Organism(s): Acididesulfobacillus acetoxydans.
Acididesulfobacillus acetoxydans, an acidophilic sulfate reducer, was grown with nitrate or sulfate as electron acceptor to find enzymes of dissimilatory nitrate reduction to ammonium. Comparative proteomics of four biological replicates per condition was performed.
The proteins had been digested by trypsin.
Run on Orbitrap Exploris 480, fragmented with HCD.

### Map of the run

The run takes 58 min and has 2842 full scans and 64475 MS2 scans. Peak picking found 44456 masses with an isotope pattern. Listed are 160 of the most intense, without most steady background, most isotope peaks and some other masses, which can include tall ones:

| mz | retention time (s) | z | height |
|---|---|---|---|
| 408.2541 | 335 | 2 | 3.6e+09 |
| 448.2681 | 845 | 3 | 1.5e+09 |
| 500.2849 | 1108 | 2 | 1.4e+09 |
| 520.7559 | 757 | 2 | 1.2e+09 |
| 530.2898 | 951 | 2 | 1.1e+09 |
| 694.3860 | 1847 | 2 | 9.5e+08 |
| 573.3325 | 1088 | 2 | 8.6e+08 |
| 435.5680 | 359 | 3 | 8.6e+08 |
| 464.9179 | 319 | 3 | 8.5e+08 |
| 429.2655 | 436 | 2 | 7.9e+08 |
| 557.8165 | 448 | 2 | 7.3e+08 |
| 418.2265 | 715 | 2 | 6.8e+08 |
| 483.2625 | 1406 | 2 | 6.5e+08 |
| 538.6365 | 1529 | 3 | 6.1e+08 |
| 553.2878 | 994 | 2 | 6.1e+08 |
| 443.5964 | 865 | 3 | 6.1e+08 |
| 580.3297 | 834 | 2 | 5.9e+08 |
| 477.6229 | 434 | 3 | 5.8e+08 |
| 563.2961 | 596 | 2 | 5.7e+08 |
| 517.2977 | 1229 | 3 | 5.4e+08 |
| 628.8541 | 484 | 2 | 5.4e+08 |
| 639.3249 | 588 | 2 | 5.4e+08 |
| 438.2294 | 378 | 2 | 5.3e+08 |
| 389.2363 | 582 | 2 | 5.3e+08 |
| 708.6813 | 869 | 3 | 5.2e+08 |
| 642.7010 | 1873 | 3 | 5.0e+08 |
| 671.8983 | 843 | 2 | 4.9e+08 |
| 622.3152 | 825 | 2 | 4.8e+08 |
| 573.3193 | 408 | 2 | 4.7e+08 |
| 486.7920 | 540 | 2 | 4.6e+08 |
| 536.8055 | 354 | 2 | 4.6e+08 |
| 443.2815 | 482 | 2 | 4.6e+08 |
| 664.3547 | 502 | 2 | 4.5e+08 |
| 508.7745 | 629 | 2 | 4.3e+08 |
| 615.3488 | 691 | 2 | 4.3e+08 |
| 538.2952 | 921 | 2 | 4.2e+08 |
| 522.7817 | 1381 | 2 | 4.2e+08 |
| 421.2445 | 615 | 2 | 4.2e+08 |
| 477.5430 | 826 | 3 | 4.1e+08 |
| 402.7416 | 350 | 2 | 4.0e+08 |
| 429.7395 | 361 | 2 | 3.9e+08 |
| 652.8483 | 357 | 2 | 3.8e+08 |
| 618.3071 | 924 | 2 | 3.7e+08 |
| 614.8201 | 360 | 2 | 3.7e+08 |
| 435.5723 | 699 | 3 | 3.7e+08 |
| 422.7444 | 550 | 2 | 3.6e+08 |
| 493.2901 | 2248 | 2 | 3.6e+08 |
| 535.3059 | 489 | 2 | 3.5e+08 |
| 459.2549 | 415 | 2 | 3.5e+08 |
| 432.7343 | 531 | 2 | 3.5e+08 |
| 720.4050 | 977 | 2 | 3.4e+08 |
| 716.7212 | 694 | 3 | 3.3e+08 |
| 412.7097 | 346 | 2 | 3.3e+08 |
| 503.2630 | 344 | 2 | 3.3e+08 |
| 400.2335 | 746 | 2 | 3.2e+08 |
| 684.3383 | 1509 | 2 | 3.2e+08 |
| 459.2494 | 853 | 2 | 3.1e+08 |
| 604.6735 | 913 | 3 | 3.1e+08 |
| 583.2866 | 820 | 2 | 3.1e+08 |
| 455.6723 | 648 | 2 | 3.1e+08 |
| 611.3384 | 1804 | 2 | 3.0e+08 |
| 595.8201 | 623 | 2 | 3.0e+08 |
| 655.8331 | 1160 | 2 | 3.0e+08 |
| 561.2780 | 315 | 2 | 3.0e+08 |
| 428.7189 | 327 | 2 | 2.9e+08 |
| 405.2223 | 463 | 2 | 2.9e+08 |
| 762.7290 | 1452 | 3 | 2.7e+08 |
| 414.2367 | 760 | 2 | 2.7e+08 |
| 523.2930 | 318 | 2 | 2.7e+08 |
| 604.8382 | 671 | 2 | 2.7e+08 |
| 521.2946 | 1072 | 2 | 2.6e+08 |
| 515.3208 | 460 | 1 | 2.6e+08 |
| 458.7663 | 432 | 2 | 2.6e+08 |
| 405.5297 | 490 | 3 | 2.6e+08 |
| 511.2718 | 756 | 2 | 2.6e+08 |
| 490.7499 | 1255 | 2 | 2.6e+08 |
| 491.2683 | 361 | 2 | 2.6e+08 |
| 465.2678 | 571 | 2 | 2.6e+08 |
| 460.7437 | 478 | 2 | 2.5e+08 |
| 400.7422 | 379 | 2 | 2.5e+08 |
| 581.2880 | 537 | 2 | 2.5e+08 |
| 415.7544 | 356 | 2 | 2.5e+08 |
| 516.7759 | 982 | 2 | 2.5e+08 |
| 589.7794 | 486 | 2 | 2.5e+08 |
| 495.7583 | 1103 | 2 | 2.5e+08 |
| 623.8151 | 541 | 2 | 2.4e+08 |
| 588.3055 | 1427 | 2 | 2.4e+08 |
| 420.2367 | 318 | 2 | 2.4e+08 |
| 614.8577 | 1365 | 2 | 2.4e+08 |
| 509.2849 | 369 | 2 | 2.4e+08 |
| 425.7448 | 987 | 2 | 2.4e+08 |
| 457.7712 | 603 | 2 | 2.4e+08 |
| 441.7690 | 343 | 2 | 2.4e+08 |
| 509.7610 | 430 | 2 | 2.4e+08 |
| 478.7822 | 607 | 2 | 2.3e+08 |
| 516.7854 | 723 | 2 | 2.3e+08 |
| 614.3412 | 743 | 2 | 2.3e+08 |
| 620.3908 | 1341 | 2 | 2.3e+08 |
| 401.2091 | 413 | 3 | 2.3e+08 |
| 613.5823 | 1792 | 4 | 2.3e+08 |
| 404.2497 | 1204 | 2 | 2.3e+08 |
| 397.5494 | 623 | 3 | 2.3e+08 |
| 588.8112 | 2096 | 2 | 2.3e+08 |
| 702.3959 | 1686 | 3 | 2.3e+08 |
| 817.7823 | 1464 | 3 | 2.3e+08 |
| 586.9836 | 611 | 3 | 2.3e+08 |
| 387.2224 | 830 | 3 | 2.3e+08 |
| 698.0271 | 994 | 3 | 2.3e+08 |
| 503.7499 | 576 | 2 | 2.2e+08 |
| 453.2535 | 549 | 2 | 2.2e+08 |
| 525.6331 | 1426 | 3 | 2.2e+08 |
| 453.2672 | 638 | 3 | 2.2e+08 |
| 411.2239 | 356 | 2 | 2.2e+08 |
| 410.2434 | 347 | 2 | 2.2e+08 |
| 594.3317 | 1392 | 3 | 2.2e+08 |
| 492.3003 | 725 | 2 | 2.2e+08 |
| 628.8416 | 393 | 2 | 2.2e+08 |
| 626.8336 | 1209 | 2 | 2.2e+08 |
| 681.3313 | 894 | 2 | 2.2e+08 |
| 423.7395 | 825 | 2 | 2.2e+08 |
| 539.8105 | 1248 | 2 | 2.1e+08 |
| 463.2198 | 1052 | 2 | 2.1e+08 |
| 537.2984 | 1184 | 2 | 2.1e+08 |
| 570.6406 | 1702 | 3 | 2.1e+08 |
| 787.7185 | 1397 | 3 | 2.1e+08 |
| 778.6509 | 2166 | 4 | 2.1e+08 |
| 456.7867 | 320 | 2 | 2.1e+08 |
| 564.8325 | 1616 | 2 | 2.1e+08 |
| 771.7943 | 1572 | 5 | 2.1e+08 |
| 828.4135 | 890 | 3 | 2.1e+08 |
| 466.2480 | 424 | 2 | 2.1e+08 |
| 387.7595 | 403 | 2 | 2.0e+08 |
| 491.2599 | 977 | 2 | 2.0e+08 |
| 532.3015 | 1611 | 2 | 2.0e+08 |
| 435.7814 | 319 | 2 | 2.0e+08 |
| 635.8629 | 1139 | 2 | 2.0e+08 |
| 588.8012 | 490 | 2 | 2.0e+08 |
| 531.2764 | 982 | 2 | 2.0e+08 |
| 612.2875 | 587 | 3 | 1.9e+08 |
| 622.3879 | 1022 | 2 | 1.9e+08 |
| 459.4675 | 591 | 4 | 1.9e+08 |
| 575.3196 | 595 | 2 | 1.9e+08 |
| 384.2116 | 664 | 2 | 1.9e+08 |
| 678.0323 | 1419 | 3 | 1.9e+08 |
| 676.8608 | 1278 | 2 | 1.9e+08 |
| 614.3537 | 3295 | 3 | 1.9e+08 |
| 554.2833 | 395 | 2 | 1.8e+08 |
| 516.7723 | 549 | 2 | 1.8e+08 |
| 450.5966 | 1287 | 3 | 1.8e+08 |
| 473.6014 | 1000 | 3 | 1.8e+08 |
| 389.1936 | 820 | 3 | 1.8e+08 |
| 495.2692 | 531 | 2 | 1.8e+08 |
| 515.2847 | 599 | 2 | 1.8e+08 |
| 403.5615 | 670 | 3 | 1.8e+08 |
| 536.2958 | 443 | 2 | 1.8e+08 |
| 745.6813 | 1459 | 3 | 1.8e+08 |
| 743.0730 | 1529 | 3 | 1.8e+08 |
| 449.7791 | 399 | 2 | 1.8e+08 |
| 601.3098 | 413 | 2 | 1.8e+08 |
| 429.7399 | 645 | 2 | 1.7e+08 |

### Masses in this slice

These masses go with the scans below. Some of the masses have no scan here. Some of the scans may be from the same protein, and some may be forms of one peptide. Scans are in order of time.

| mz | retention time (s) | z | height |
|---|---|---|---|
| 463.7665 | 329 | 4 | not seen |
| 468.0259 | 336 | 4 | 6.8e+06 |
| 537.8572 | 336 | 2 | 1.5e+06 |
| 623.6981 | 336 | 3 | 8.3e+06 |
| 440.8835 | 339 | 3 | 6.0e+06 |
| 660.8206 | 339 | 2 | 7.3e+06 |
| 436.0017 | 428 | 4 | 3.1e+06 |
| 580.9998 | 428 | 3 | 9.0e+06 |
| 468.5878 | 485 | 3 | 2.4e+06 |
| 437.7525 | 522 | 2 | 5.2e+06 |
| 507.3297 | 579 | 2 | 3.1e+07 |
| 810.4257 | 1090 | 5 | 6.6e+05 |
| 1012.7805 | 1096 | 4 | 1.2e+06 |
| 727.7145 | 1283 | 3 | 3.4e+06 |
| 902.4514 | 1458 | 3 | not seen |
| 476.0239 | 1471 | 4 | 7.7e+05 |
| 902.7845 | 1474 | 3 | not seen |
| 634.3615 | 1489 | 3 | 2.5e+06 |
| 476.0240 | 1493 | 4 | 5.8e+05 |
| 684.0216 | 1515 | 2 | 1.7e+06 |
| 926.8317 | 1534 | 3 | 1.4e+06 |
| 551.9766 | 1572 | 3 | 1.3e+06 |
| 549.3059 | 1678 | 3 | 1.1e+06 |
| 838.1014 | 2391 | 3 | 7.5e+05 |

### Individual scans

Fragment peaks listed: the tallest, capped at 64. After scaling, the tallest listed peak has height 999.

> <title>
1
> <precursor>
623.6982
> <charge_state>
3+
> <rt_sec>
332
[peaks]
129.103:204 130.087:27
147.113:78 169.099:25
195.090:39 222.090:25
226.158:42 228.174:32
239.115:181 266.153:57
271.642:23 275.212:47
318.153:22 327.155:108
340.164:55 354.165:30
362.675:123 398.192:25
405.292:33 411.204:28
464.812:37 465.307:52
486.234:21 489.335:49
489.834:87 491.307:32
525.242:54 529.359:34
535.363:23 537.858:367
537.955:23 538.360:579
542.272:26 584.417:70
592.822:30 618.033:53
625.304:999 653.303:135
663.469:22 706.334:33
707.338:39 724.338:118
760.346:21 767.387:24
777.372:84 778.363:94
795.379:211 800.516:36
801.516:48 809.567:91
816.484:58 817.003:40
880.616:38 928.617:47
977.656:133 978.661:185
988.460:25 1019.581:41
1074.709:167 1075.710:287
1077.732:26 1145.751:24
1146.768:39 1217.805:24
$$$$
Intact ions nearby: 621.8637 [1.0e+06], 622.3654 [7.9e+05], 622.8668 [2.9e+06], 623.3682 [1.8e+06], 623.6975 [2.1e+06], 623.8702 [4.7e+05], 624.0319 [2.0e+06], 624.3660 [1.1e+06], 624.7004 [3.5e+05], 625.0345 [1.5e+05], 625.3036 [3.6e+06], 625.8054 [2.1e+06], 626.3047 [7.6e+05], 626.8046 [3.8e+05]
What it could be:
* THTANQAAPPAPKPIVKK, probability 99%
Assigned peaks: 147.113 y1; 275.212 y2; 584.417 y5; 809.567 y7; 405.292 y7++; 977.656 y9; 489.335 y9++; 1074.709 y10; 537.858 y10++; 1145.751 y11; 239.115 b2; 340.164 b3; 411.204 b4; 525.242 b5; 653.303 b6; 327.155 b6++; 724.338 b7; 362.675 b7++; 795.379 b8; 398.192 b8++; 129.103 y1-H2O; 130.087 y1-NH3; 318.153 b6-H2O++; 706.334 b7-H2O; 354.165 b7-NH3++; 777.372 b8-H2O; 778.363 b8-NH3; 486.234 b10-H2O++; 625.304 a6; 767.387 a8; 169.099 int AP; 226.158 int PK; 228.174 int VK; 266.153 int APP; 535.363 int PKPIV

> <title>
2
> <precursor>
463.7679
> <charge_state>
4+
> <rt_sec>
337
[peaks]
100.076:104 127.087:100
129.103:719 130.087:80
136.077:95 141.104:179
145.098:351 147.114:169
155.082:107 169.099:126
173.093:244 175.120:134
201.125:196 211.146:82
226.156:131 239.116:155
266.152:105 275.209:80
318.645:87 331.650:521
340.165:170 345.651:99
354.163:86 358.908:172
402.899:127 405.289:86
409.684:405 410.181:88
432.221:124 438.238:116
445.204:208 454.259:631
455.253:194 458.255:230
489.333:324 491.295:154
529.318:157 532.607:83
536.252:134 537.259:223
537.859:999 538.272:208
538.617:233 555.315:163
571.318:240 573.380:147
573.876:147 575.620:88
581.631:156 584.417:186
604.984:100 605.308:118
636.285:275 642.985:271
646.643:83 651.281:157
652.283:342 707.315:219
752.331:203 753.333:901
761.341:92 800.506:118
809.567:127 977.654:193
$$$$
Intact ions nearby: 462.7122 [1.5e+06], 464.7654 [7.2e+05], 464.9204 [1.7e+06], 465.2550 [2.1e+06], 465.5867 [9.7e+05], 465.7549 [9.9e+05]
What it could be:
* THTAN[Ammonia-loss]QAAPPAPKPIVKK, probability 45%
* THTANQ[Ammonia-loss]AAPPAPKPIVKK, probability 30%
Positional isomers that this scan does not fully resolve.
Assigned peaks, assuming the first: 147.114 y1; 275.209 y2; 584.417 y5; 809.567 y7; 405.289 y7++; 977.654 y9; 489.333 y9++; 537.859 y10++; 358.908 y10+++; 573.380 y11++; 239.116 b2; 340.165 b3; 636.285 b6; 318.645 b6++; 707.315 b7; 354.163 b7++; 129.103 y1-H2O; 130.087 y1-NH3; 345.651 b7-NH3++; 266.152 int APP

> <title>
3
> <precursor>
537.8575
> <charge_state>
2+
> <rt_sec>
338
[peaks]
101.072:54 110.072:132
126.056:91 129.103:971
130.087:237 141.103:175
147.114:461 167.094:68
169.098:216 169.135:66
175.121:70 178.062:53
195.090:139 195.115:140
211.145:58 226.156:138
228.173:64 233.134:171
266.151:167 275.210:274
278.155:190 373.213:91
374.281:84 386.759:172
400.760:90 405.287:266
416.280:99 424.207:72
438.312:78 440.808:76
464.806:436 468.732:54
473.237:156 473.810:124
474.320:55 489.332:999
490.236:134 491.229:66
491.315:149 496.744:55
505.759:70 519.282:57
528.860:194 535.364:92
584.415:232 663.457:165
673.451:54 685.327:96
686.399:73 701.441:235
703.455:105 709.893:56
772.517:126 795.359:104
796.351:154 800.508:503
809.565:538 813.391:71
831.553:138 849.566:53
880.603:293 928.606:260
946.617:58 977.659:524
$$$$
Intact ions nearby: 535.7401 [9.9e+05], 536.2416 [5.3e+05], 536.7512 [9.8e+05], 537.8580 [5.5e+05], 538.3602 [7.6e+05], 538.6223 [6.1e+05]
Compared with scan 1, the neutral mass is about 794.37 Da lighter. The two peak together, so the shorter may have broken off the longer in the ion source. The peaks in common include scan 1's y1, y2, y5, y7, y7++, y9 and y9++.
What it could be:
* PPAPKPIVKK, probability 99%
Assigned peaks: 147.114 y1; 275.210 y2; 374.281 y3; 584.415 y5; 809.565 y7; 405.287 y7++; 880.603 y8; 440.808 y8++; 977.659 y9; 489.332 y9++; 195.115 b2; 266.151 b3; 701.441 b7; 800.508 b8; 400.760 b8++; 928.606 b9; 464.806 b9++; 129.103 y1-H2O; 130.087 y1-NH3; 772.517 a8; 528.860 precursor-H2O++; 141.103 int PA-CO; 169.098 int PA; 211.145 int PI; 226.156 int PK; 228.173 int VK; 438.312 int KPIV; 535.364 int PKPIV; 663.457 int PKPIVK

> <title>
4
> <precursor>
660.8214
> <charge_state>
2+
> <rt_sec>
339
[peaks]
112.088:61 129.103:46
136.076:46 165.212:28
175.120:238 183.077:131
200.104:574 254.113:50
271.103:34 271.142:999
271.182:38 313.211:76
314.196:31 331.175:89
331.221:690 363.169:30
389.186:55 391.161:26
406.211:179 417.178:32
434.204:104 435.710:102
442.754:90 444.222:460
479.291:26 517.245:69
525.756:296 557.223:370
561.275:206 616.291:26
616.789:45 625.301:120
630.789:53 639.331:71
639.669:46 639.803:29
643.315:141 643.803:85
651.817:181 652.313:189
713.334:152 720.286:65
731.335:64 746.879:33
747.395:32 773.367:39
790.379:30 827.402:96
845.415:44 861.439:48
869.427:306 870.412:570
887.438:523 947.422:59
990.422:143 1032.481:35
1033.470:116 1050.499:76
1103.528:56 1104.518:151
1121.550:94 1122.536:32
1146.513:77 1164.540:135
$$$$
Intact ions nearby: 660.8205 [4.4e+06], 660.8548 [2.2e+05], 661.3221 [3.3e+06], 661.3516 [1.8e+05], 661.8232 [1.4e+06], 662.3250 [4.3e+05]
What it could be:
* AQAYPEGSADRR, probability 99%
Assigned peaks: 175.120 y1; 331.221 y2; 331.175 y6++; 790.379 y7; 887.438 y8; 444.222 y8++; 1050.499 y9; 525.756 y9++; 1121.550 y10; 561.275 y10++; 625.301 y11++; 200.104 b2; 271.142 b3; 434.204 b4; 990.422 b10; 1146.513 b11; 313.211 y2-H2O; 314.196 y2-NH3; 773.367 y7-NH3; 869.427 y8-H2O; 870.412 y8-NH3; 435.710 y8-NH3++; 1032.481 y9-H2O; 1033.470 y9-NH3; 517.245 y9-NH3++; 1103.528 y10-H2O; 1104.518 y10-NH3; 616.291 y11-H2O++; 616.789 y11-NH3++; 183.077 b2-NH3; 254.113 b3-NH3; 417.178 b4-NH3; 406.211 a4; 651.817 precursor-H2O++; 652.313 precursor-NH3++; 363.169 int QAY; 557.223 int PEGSAD; 112.088 immonium R-NH3; 136.076 immonium Y

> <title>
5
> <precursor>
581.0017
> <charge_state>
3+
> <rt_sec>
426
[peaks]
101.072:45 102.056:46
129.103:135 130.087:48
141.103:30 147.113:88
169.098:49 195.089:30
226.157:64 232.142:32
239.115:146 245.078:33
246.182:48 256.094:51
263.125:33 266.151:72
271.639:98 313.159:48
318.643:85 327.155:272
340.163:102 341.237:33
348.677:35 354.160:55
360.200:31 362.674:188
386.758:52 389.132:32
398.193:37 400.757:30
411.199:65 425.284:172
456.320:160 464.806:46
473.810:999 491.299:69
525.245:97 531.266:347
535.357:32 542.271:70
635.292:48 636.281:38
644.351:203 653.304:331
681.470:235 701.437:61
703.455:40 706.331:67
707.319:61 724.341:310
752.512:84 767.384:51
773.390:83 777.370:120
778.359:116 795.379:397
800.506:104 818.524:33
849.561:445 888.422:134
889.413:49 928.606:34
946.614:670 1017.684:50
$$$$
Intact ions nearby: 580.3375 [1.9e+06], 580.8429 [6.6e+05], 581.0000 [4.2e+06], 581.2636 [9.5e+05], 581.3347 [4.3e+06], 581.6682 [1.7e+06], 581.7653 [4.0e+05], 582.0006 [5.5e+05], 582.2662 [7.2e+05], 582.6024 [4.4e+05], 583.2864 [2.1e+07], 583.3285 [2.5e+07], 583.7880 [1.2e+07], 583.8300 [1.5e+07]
Compared with scan 1, this peptide measures about 128.09 Da lighter. Recurring here: that scan's b5, b6, b6++, b7, b7++, b8, b8++ and y1. Moved by the same mass, divided by the ion's charge: that scan's y5 to 456.320 (y4 here), y7 to 681.470 (y6 here), y9 to 849.561 (y8 here), y9++ to 425.284 (y8++ here), y10 to 946.614 (y9 here).
What it could be:
* THTANQAAPPAPKPIVK, probability 99%
Assigned peaks: 147.113 y1; 246.182 y2; 456.320 y4; 681.470 y6; 341.237 y6++; 752.512 y7; 849.561 y8; 425.284 y8++; 946.614 y9; 473.810 y9++; 239.115 b2; 340.163 b3; 411.199 b4; 525.245 b5; 263.125 b5++; 653.304 b6; 327.155 b6++; 724.341 b7; 362.674 b7++; 795.379 b8; 398.193 b8++; 129.103 y1-H2O; 130.087 y1-NH3; 635.292 b6-H2O; 636.281 b6-NH3; 318.643 b6-NH3++; 706.331 b7-H2O; 707.319 b7-NH3; 354.160 b7-NH3++; 777.370 b8-H2O; 778.359 b8-NH3; 767.384 a8; 141.103 int AP-CO; 169.098 int AP; 226.157 int PK; 266.151 int APP; 491.299 int PPAPK; 101.072 immonium Q
Further peaks fit a co-eluting peptide: GSEDELGNQGR, 2+, precursor 581.26. Ions: 232.142 y2; 360.200 y3; 389.132 b4; 531.266 y5; 644.351 y6; 773.390 y7; 888.422 y8

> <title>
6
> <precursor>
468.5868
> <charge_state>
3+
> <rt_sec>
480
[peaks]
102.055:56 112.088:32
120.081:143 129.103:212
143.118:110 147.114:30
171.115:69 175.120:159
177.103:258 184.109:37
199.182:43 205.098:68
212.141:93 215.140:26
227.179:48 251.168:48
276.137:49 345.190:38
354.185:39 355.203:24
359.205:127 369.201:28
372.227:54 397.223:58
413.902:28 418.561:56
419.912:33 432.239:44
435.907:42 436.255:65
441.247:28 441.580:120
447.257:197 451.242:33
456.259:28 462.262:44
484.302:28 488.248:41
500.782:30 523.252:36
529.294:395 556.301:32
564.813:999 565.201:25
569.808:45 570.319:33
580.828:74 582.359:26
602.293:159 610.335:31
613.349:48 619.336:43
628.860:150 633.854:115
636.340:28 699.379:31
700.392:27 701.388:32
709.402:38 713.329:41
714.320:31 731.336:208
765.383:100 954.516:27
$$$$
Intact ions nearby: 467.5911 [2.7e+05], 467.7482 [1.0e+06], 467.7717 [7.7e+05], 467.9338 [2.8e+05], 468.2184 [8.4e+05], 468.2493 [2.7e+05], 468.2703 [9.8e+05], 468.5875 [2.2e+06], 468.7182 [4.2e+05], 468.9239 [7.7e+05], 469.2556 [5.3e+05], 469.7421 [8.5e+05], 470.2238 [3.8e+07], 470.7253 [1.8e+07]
What it could be:
* M[Oxidation]KAGEQIEGLRR, probability 99%
Assigned peaks: 175.120 y1; 251.168 y4++; 500.782 y8++; 529.294 y9++; 564.813 y10++; 628.860 y11++; 276.137 b2; 484.302 y4-NH3; 613.349 y5-NH3; 556.301 y10-NH3++; 212.141 b2-CH4SO; 447.257 precursor-CH4SO+++; 456.259 int EGLR; 102.055 immonium E; 112.088 immonium R-NH3
Further peaks fit a co-eluting peptide: GFENEPSR, 2+, precursor 468.22. Ions: 205.098 b2; 359.205 y3; 488.248 y4; 602.293 y5; 731.336 y6

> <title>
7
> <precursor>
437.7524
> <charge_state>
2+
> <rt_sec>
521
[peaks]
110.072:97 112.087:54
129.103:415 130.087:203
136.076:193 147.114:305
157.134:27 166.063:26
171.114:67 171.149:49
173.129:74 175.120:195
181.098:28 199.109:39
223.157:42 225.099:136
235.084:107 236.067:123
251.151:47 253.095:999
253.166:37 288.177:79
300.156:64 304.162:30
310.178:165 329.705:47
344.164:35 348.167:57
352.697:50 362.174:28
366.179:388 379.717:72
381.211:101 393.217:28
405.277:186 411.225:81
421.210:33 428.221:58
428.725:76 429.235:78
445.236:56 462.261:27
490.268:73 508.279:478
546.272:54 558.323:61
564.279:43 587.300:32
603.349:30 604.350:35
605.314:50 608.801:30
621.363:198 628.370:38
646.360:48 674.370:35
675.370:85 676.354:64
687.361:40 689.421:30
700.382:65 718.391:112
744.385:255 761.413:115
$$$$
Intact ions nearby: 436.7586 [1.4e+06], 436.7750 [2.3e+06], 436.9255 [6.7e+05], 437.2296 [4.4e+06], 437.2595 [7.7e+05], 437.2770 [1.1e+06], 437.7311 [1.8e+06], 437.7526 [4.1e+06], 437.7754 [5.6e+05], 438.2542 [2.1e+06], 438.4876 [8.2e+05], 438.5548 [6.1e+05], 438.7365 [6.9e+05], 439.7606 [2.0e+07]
What it could be:
* IGEIMRR, probability 95%
Assigned peaks: 175.120 y1; 462.261 y3; 288.177 y4++; 352.697 y5++; 761.413 y6; 381.211 y6++; 171.114 b2; 300.156 b3; 700.382 b6; 445.236 y3-NH3; 558.323 y4-NH3; 687.361 y5-NH3; 744.385 y6-NH3; 429.235 precursor-NH3++; 112.087 immonium R-NH3
Further peaks fit a co-eluting peptide: DHIPTYK, 2+, precursor 437.23. Ions: 147.114 y1; 253.095 b2; 310.178 y2; 366.179 b3; 411.225 y3; 508.279 y4; 564.279 b5; 621.363 y5

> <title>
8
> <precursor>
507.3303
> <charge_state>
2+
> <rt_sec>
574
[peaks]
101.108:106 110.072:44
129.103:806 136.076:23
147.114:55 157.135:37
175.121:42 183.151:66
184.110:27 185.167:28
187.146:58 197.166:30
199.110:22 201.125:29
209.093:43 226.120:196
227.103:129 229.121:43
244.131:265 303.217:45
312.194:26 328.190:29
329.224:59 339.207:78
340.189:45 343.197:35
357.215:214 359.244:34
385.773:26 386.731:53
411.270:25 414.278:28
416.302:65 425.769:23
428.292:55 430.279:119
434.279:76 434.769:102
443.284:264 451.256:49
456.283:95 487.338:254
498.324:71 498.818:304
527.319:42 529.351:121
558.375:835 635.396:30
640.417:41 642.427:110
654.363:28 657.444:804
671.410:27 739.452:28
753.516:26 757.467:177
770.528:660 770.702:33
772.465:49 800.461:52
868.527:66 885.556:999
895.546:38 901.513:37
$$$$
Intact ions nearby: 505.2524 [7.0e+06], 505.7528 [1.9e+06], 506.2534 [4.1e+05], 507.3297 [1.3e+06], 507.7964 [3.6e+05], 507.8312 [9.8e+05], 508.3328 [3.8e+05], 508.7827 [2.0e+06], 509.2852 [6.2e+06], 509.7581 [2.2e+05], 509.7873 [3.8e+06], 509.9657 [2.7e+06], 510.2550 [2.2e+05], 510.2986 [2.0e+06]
What it could be:
* KDIVAALRK, probability 99%
Assigned peaks: 147.114 y1; 303.217 y2; 416.302 y3; 487.338 y4; 558.375 y5; 657.444 y6; 329.224 y6++; 770.528 y7; 385.773 y7++; 885.556 y8; 443.284 y8++; 244.131 b2; 357.215 b3; 456.283 b4; 527.319 b5; 434.279 b8++; 129.103 y1-H2O; 640.417 y6-NH3; 753.516 y7-NH3; 868.527 y8-NH3; 434.769 y8-NH3++; 226.120 b2-H2O; 227.103 b2-NH3; 339.207 b3-H2O; 340.189 b3-NH3; 425.769 b8-NH3++; 101.108 a1; 428.292 a4; 498.324 precursor-H2O++; 498.818 precursor-NH3++; 201.125 int DI-CO; 229.121 int DI; 328.190 int DIV

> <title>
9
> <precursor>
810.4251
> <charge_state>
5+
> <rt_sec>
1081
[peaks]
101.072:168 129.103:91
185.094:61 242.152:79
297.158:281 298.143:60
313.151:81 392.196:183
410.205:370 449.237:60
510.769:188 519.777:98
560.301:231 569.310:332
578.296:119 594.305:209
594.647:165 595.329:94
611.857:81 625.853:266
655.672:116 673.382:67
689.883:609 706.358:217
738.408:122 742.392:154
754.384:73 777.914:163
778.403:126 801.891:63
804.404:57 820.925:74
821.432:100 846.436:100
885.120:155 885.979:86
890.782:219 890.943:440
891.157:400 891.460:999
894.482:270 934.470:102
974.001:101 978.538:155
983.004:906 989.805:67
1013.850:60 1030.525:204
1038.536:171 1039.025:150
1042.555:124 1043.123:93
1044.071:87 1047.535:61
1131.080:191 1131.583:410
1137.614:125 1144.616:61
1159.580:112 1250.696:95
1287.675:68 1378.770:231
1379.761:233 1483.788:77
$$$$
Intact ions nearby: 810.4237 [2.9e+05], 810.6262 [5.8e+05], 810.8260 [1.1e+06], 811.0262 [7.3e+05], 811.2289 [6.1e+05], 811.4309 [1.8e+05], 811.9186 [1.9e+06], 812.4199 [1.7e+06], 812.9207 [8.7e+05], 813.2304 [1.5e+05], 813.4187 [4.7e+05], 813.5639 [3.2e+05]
What it could be:
* KNPHPVTYTVIQPPSQPAQPSPEAPVKEPSPTAQASSGK, probability 90%
Assigned peaks: 449.237 y5; 846.436 y9; 1030.525 y11; 1159.580 y12; 1287.675 y13; 1483.788 y15; 742.392 y15++; 777.914 y16++; 594.305 y18+++; 934.470 y19++; 983.004 y20++; 655.672 y20+++; 1131.080 y23++; 754.384 y23+++; 890.782 y27+++; 673.382 b6; 1038.536 b9; 519.777 b9++; 1137.614 b10; 569.310 b10++; 1250.696 b11; 625.853 b11++; 1378.770 b12; 689.883 b12++; 738.408 b13++; 894.482 b16++; 978.538 b18++; 1042.555 b19++; 129.103 y1-H2O; 974.001 y20-H2O++; 510.769 b9-H2O++; 560.301 b10-H2O++; 821.432 b15-H2O++; 885.979 b16-NH3++; 185.094 int PS; 242.152 int IQ; 297.158 int QPA; 298.143 int PEA; 313.151 int PSQ; 410.205 int QPPS; 578.296 int PPSQPA; 101.072 immonium Q; 1131.583 y23++ iso1; 1379.761 b12 iso1

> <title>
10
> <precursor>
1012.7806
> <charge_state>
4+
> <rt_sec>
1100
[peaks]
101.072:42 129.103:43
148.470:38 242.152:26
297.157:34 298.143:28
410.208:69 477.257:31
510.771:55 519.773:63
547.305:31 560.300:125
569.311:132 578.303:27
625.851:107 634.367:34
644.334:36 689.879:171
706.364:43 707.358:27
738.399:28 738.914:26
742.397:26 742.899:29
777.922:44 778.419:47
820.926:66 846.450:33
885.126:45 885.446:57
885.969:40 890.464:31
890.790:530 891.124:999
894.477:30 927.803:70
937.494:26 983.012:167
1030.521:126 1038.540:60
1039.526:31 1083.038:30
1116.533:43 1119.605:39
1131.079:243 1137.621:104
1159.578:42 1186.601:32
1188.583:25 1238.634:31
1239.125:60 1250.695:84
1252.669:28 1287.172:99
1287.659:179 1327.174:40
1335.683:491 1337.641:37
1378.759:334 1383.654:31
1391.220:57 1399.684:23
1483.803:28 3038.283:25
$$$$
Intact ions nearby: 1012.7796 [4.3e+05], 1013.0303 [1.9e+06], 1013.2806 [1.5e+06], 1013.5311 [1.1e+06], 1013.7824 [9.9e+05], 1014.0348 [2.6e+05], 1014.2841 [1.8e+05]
The same neutral mass as scan 9, at another charge and at about the same time. Shared peaks include scan 9's y12, y13, y15, y15++, y16++, y20++, y23++ and y27+++.
What it could be:
* KNPHPVTYTVIQPPSQPAQPSPEAPVKEPSPTAQASSGK, probability 90%
Assigned peaks: 846.450 y9; 1030.521 y11; 1159.578 y12; 1287.659 y13; 644.334 y13++; 1483.803 y15; 742.397 y15++; 777.922 y16++; 983.012 y20++; 1131.079 y23++; 1238.634 y25++; 1287.172 y26++; 1335.683 y27++; 890.790 y27+++; 1399.684 y28++; 477.257 b4; 937.494 b8; 1038.540 b9; 519.773 b9++; 1137.621 b10; 569.311 b10++; 1250.695 b11; 625.851 b11++; 1378.759 b12; 689.879 b12++; 738.399 b13++; 894.477 b16++; 129.103 y1-H2O; 1186.601 y24-NH3++; 1327.174 y27-NH3++; 1391.220 y28-NH3++; 510.771 b9-H2O++; 1119.605 b10-H2O; 560.300 b10-H2O++; 778.419 b14-NH3++; 885.969 b16-NH3++; 1239.125 b23-NH3++; 242.152 int IQ; 297.157 int QPA; 298.143 int PEA; 410.208 int QPPS; 101.072 immonium Q; 742.899 y15++ iso1; 891.124 y27+++ iso1

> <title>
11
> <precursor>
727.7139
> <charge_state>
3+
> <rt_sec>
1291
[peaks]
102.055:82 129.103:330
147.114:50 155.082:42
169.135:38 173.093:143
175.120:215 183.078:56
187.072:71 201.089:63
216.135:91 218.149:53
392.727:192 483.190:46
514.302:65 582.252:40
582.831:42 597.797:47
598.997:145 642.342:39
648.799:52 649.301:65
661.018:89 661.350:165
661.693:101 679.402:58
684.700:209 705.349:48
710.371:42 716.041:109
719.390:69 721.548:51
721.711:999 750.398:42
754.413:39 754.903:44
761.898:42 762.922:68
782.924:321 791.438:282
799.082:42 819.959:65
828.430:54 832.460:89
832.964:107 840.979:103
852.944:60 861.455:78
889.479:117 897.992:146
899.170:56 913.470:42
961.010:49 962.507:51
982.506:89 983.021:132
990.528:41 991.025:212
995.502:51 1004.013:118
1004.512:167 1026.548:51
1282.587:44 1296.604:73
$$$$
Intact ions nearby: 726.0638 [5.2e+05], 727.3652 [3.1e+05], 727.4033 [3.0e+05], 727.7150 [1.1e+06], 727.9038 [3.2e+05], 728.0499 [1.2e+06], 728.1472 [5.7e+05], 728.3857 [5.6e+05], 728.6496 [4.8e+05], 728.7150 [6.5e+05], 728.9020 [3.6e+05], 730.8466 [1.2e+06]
What it could be:
* EAGENVGGLWVRENRPLER, probability 99%
Assigned peaks: 175.120 y1; 514.302 y4; 392.727 y6++; 762.922 y12++; 791.438 y13++; 840.979 y14++; 897.992 y15++; 962.507 y16++; 991.025 y17++; 661.018 y17+++; 1026.548 y18++; 684.700 y18+++; 201.089 b2; 1004.013 b18++; 754.413 y12-NH3++; 782.924 y13-NH3++; 832.460 y14-NH3++; 889.479 y15-NH3++; 982.506 y17-NH3++; 183.078 b2-H2O; 483.190 b5-H2O; 582.252 b6-H2O; 995.502 b18-NH3++; 102.055 a1; 173.093 a2; 721.711 precursor-H2O+++; 187.072 int GE; 661.350 y17+++ iso1; 832.964 y14-NH3++ iso1; 1004.512 b18++ iso1

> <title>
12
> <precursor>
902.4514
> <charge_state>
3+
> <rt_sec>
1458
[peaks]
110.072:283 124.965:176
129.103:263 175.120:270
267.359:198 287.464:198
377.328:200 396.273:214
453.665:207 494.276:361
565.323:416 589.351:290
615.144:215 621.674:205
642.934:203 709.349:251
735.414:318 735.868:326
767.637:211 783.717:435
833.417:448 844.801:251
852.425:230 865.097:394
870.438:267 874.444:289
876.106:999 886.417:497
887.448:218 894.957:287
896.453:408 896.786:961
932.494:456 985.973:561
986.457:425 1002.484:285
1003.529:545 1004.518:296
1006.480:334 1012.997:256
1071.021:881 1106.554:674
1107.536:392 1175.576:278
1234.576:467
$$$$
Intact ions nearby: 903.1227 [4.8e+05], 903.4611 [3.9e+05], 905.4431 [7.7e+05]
What it could be:
* IAATHAGITVGEDGGSHQAVEDVAIMR, probability 90%
Assigned peaks: 175.120 y1; 589.351 y5; 833.417 y7; 932.494 y8; 1003.529 y9; 985.973 y19++; 1071.021 y21++; 1106.554 y22++; 494.276 b5; 735.414 b8; 896.453 precursor-H2O+++; 896.786 precursor-NH3+++; 110.072 immonium H

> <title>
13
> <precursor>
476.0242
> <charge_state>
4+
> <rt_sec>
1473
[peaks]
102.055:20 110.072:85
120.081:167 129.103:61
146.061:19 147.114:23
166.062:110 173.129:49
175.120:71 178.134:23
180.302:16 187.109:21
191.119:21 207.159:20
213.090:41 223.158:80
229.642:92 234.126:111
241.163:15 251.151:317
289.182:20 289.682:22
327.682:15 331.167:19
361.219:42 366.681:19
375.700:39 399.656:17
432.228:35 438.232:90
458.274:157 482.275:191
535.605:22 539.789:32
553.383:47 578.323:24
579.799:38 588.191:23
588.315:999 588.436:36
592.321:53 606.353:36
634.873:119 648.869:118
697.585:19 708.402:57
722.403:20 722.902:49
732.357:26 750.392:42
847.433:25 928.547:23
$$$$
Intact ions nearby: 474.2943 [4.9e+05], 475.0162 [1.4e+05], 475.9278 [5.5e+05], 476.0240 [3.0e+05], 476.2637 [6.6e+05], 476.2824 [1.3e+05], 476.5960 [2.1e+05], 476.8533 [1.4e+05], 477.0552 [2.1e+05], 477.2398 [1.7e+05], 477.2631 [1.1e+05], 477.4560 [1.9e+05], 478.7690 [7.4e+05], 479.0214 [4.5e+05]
What it could be:
* VRDIVVERESLFPSVR, probability 90%
Assigned peaks: 175.120 y1; 361.219 y3; 458.274 y4; 229.642 y4++; 592.321 b10++; 648.869 b11++; 722.403 b12++; 588.315 y5-NH3; 187.109 int SV; 102.055 immonium E; 120.081 immonium F

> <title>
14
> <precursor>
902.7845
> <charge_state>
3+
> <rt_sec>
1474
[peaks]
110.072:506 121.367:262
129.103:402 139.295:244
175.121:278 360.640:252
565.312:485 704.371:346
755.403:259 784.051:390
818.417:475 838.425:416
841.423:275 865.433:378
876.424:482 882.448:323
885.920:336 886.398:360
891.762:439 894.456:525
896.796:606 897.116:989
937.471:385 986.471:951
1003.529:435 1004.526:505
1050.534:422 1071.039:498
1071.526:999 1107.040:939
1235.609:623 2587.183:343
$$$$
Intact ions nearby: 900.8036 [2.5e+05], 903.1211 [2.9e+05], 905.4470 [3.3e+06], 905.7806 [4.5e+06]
Relative to scan 12, this peptide measures about 1.00 Da heavier. Recurring here: scan 12's y1 and y9. Shifted by that mass, divided by the ion's charge: that scan's y19++ to 986.471, y21++ to 1071.526, y22++ to 1107.040.
What it could be:
* IAATHAGITVGEDGGSHQ[Deamidated]AVEDVAIMR, probability 70%
Assigned peaks: 175.121 y1; 704.371 y6; 1003.529 y9; 886.398 y17++; 986.471 y19++; 1071.526 y21++; 1107.040 y22++; 565.312 b6; 937.471 b20++; 896.796 precursor-H2O+++; 897.116 precursor-NH3+++; 110.072 immonium H; 1004.526 y9 iso1

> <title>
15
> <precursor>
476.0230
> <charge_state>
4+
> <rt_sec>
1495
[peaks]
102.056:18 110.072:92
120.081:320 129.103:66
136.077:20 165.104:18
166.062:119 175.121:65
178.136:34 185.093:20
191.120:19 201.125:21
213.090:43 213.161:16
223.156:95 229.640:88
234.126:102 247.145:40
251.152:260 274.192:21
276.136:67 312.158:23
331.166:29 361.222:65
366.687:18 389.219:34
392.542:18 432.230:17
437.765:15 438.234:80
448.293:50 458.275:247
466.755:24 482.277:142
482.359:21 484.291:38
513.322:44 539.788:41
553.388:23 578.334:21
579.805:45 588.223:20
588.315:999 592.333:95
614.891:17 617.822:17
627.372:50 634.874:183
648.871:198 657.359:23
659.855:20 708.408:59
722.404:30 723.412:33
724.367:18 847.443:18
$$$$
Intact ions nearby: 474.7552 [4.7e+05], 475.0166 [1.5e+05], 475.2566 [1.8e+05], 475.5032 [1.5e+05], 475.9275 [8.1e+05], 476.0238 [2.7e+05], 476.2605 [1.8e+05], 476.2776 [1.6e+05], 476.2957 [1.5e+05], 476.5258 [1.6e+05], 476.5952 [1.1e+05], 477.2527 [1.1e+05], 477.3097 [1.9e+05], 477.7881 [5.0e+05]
Same precursor as scan 13 and at about the same time. The peaks in common include that scan's b10++, b11++, b12++, y1, y3, y4 and y4++.
What it could be:
* VRDIVVERESLFPSVR, probability 99%
Assigned peaks: 175.121 y1; 274.192 y2; 361.222 y3; 458.275 y4; 229.640 y4++; 659.855 y11++; 484.291 b4; 592.333 b10++; 648.871 b11++; 722.404 b12++; 588.315 y5-NH3; 185.093 int PS; 201.125 int SL; 213.161 int IV; 102.056 immonium E; 120.081 immonium F

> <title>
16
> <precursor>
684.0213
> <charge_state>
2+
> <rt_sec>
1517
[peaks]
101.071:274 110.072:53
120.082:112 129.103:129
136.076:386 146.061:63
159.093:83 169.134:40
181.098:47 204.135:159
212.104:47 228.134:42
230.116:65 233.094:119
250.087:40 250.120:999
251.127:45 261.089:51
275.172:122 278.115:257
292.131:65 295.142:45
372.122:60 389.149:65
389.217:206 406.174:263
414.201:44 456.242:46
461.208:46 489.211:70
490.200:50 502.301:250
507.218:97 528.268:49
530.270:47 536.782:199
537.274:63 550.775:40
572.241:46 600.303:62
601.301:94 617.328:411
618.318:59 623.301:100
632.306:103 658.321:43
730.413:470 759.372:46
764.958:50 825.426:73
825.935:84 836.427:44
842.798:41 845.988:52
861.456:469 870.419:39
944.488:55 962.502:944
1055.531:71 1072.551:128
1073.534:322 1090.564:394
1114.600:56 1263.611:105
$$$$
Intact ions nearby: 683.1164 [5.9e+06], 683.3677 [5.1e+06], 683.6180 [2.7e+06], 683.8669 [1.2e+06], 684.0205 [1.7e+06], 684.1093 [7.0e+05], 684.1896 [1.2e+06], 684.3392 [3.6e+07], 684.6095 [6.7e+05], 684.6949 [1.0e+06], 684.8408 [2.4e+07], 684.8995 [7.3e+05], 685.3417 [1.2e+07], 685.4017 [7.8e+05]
What it could be: unknown
A peptide near this m/z would explain some peaks: NYQTMLDLNAGK, 2+, precursor 684.34. Ions: 204.135 y2; 275.172 y3; 278.115 b2; 389.217 y4; 406.174 b3; 502.301 y5; 507.218 b4; 617.328 y6; 730.413 y7; 861.456 y8; 962.502 y9

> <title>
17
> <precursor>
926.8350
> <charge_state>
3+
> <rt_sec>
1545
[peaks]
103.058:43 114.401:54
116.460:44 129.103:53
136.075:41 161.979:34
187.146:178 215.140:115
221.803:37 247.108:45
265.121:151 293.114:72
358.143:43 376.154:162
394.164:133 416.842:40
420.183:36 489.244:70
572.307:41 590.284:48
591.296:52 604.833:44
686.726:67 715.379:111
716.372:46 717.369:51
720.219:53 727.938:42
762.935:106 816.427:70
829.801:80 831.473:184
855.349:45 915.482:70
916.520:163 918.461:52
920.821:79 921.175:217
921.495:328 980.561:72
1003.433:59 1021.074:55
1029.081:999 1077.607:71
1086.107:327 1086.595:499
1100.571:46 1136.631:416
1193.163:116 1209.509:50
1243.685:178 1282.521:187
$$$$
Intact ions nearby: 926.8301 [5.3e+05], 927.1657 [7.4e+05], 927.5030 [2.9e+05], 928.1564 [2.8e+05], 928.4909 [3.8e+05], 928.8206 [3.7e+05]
What it could be:
* EYTLTNPQGLHARPASLLVQAAGQSR, probability 90%
Assigned peaks: 717.369 y7; 816.427 y8; 762.935 y15++; 831.473 y16++; 916.520 y18++; 980.561 y19++; 1029.081 y20++; 1086.107 y21++; 1136.631 y22++; 1193.163 y23++; 1243.685 y24++; 293.114 b2; 394.164 b3; 1077.607 y21-NH3++; 376.154 b3-H2O; 489.244 b4-H2O; 590.284 b5-H2O; 1086.595 b20-H2O++; 265.121 a2; 920.821 precursor-H2O+++; 921.175 precursor-NH3+++; 187.146 int TL-CO; 215.140 int TL; 136.075 immonium Y

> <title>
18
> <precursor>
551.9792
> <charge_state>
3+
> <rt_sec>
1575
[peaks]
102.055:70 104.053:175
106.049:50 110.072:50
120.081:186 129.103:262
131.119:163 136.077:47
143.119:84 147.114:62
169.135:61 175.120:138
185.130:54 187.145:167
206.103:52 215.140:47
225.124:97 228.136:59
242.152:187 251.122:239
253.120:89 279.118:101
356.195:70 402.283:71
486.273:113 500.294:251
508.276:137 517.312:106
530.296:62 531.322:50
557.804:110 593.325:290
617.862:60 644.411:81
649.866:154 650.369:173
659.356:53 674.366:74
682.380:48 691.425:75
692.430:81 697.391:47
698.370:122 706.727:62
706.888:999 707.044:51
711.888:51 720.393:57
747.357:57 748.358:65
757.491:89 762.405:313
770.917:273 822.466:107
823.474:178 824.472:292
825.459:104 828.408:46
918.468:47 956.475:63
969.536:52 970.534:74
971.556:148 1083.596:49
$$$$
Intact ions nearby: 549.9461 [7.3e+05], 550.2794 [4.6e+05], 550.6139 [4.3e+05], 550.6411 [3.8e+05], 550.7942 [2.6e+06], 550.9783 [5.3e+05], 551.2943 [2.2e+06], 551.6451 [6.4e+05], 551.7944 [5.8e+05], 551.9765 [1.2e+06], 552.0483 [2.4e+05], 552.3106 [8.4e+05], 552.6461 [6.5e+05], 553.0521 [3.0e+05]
What it could be:
* IQNLADALREQVQR, probability 99%
Assigned peaks: 175.120 y1; 659.356 y5; 500.294 y8++; 557.804 y9++; 593.325 y10++; 649.866 y11++; 706.888 y12++; 770.917 y13++; 242.152 b2; 356.195 b3; 698.370 y12-NH3++; 762.405 y13-NH3++; 225.124 b2-NH3; 102.055 immonium E; 650.369 y11++ iso1

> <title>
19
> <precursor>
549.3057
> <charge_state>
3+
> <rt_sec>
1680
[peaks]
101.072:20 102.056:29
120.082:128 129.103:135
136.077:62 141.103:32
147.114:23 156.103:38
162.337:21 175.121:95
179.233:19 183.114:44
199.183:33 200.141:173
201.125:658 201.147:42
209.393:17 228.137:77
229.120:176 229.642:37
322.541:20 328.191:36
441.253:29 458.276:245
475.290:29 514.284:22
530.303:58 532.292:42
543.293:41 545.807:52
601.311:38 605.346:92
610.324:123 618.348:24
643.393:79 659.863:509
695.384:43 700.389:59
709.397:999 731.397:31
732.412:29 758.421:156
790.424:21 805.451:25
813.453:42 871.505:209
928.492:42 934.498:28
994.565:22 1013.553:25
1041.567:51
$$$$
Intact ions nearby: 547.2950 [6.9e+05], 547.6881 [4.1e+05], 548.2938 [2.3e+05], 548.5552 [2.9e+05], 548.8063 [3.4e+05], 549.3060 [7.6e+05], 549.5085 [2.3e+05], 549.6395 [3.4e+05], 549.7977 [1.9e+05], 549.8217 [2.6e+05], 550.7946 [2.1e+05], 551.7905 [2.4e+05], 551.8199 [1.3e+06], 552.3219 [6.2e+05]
Against scan 15, the neutral mass is about 255.17 Da lighter. Recurring here: that scan's y1, y4, y4++ and y11++. Moved by the same mass: that scan's b4 to 229.120 (b2 here).
What it could be:
* DIVVERESLFPSVR, probability 99%
Assigned peaks: 175.121 y1; 458.276 y4; 229.642 y4++; 605.346 y5; 805.451 y7; 934.498 y8; 545.807 y9++; 610.324 y10++; 659.863 y11++; 709.397 y12++; 229.120 b2; 328.191 b3; 928.492 b8; 1041.567 b9; 441.253 y4-NH3; 700.389 y12-H2O++; 695.384 b6-NH3; 201.125 a2; 543.293 precursor-H2O+++; 102.056 immonium E; 120.082 immonium F

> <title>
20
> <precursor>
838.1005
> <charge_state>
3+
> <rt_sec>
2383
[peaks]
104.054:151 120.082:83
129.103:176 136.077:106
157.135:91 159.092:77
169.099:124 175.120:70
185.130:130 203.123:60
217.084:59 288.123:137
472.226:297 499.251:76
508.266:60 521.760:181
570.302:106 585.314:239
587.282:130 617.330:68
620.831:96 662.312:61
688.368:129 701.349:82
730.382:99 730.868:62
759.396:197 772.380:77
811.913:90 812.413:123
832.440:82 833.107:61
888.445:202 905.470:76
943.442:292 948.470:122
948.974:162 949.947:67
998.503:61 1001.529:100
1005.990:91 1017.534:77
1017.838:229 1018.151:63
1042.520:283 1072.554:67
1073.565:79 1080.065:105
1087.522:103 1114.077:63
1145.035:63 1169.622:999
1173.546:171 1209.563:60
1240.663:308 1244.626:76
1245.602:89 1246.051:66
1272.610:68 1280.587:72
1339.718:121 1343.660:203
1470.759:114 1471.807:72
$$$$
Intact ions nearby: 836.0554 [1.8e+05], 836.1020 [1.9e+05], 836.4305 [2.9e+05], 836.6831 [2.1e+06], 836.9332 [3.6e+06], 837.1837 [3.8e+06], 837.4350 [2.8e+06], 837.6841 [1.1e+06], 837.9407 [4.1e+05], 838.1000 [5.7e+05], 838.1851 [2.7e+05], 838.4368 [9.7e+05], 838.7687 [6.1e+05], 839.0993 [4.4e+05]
What it could be:
* GRDAAVMANGVMVAPALEAAEELAR, probability 99%
Assigned peaks: 175.120 y1; 617.330 y5; 688.368 y6; 759.396 y7; 888.445 y8; 1001.529 y9; 1072.554 y10; 1169.622 y11; 585.314 y11++; 1240.663 y12; 620.831 y12++; 1339.718 y13; 1470.759 y14; 570.302 b6; 701.349 b7; 772.380 b8; 943.442 b10; 472.226 b10++; 1042.520 b11; 521.760 b11++; 1173.546 b12; 587.282 b12++; 1272.610 b13; 1343.660 b14; 948.470 b20++; 1244.626 a13; 157.135 int AL-CO; 169.099 int AP; 185.130 int AL; 104.054 immonium M; 948.974 b20++ iso1; 1073.565 y10 iso1

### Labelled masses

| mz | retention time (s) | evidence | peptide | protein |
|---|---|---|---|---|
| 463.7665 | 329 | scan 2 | THTAN[Ammonia-loss]QAAPPAPKPIVKK (only a guess) | Quinonprotein alcohol dehydrogenase-like superfamily (A0A8S0XXM2), if the peptide is right |
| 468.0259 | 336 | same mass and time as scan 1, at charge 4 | THTANQAAPPAPKPIVKK | Quinonprotein alcohol dehydrogenase-like superfamily (A0A8S0XXM2) |
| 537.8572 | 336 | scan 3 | PPAPKPIVKK | Quinonprotein alcohol dehydrogenase-like superfamily (A0A8S0XXM2) |
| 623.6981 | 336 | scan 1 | THTANQAAPPAPKPIVKK | Quinonprotein alcohol dehydrogenase-like superfamily (A0A8S0XXM2) |
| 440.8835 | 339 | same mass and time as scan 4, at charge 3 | AQAYPEGSADRR | gmd |
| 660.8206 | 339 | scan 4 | AQAYPEGSADRR | gmd |
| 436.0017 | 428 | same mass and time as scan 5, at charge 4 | THTANQAAPPAPKPIVK | Quinonprotein alcohol dehydrogenase-like superfamily (A0A8S0XXM2) |
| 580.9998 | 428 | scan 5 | THTANQAAPPAPKPIVK | Quinonprotein alcohol dehydrogenase-like superfamily (A0A8S0XXM2) |
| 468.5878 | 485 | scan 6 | M[Oxidation]KAGEQIEGLRR | hisG |
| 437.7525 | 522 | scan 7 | IGEIMRR | CBS domain protein (A0A8S0WND8) |
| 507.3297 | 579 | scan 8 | KDIVAALRK | Transketolase C-terminal/Pyruvate-ferredoxin oxidoreductase domain II (A0A8S0VVK4) |
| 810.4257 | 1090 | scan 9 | KNPHPVTYTVIQPPSQPAQPSPEAPVKEPSPTAQASSGK | Quinonprotein alcohol dehydrogenase-like superfamily (A0A8S0XXM2) |
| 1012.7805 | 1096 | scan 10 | KNPHPVTYTVIQPPSQPAQPSPEAPVKEPSPTAQASSGK | Quinonprotein alcohol dehydrogenase-like superfamily (A0A8S0XXM2) |
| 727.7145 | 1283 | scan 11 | EAGENVGGLWVRENRPLER | gmd |
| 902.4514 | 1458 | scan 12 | IAATHAGITVGEDGGSHQAVEDVAIMR | Transketolase C-terminal/Pyruvate-ferredoxin oxidoreductase domain II (A0A8S0VVK4) |
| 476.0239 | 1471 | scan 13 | VRDIVVERESLFPSVR | CBS domain protein (A0A8S0WND8) |
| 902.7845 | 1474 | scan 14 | IAATHAGITVGEDGGSHQ[Deamidated]AVEDVAIMR (uncertain) | Transketolase C-terminal/Pyruvate-ferredoxin oxidoreductase domain II (A0A8S0VVK4), if the peptide is right |
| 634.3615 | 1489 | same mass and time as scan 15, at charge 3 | VRDIVVERESLFPSVR | CBS domain protein (A0A8S0WND8) |
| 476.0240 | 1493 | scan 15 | VRDIVVERESLFPSVR | CBS domain protein (A0A8S0WND8) |
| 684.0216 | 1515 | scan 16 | no label | - |
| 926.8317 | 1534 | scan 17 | EYTLTNPQGLHARPASLLVQAAGQSR | Phosphocarrier protein HPr (A0A8S0VYH7) |
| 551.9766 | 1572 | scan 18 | IQNLADALREQVQR | hisG |
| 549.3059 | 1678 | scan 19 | DIVVERESLFPSVR | CBS domain protein (A0A8S0WND8) |
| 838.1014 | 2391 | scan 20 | GRDAAVMANGVMVAPALEAAEELAR | Transketolase C-terminal/Pyruvate-ferredoxin oxidoreductase domain II (A0A8S0VVK4) |

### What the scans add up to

- Scans 1, 3, 5, 9 and 10: 4 peptides of Quinonprotein alcohol dehydrogenase-like superfamily (DEACI_2537, A0A8S0XXM2). These scans cover residues 121-159 and 188-205 of its 450 residues. Scan 2 may belong here too.
- Scans 4 and 11: 2 peptides of GDP-mannose 4,6-dehydratase (gmd, A0A8S0WKS7). These scans cover residues 337-355 and 367-378 of its 392 residues.
- Scans 6 and 18: 2 peptides of ATP phosphoribosyltransferase (hisG, A0A8S0X069). These scans cover residues 1-12 and 223-236 of its 253 residues.
- Scans 7, 13, 15 and 19: 3 peptides of CBS domain protein (DEACI_1908, A0A8S0WND8). These scans cover residues 28-43 and 350-356 of its 412 residues.
- Scans 8, 12 and 20: 3 peptides of Transketolase C-terminal/Pyruvate-ferredoxin oxidoreductase domain II (DEACI_0330, A0A8S0VVK4). These scans cover residues 103-129, 189-213 and 299-307 of its 313 residues. Scan 14 may belong here too.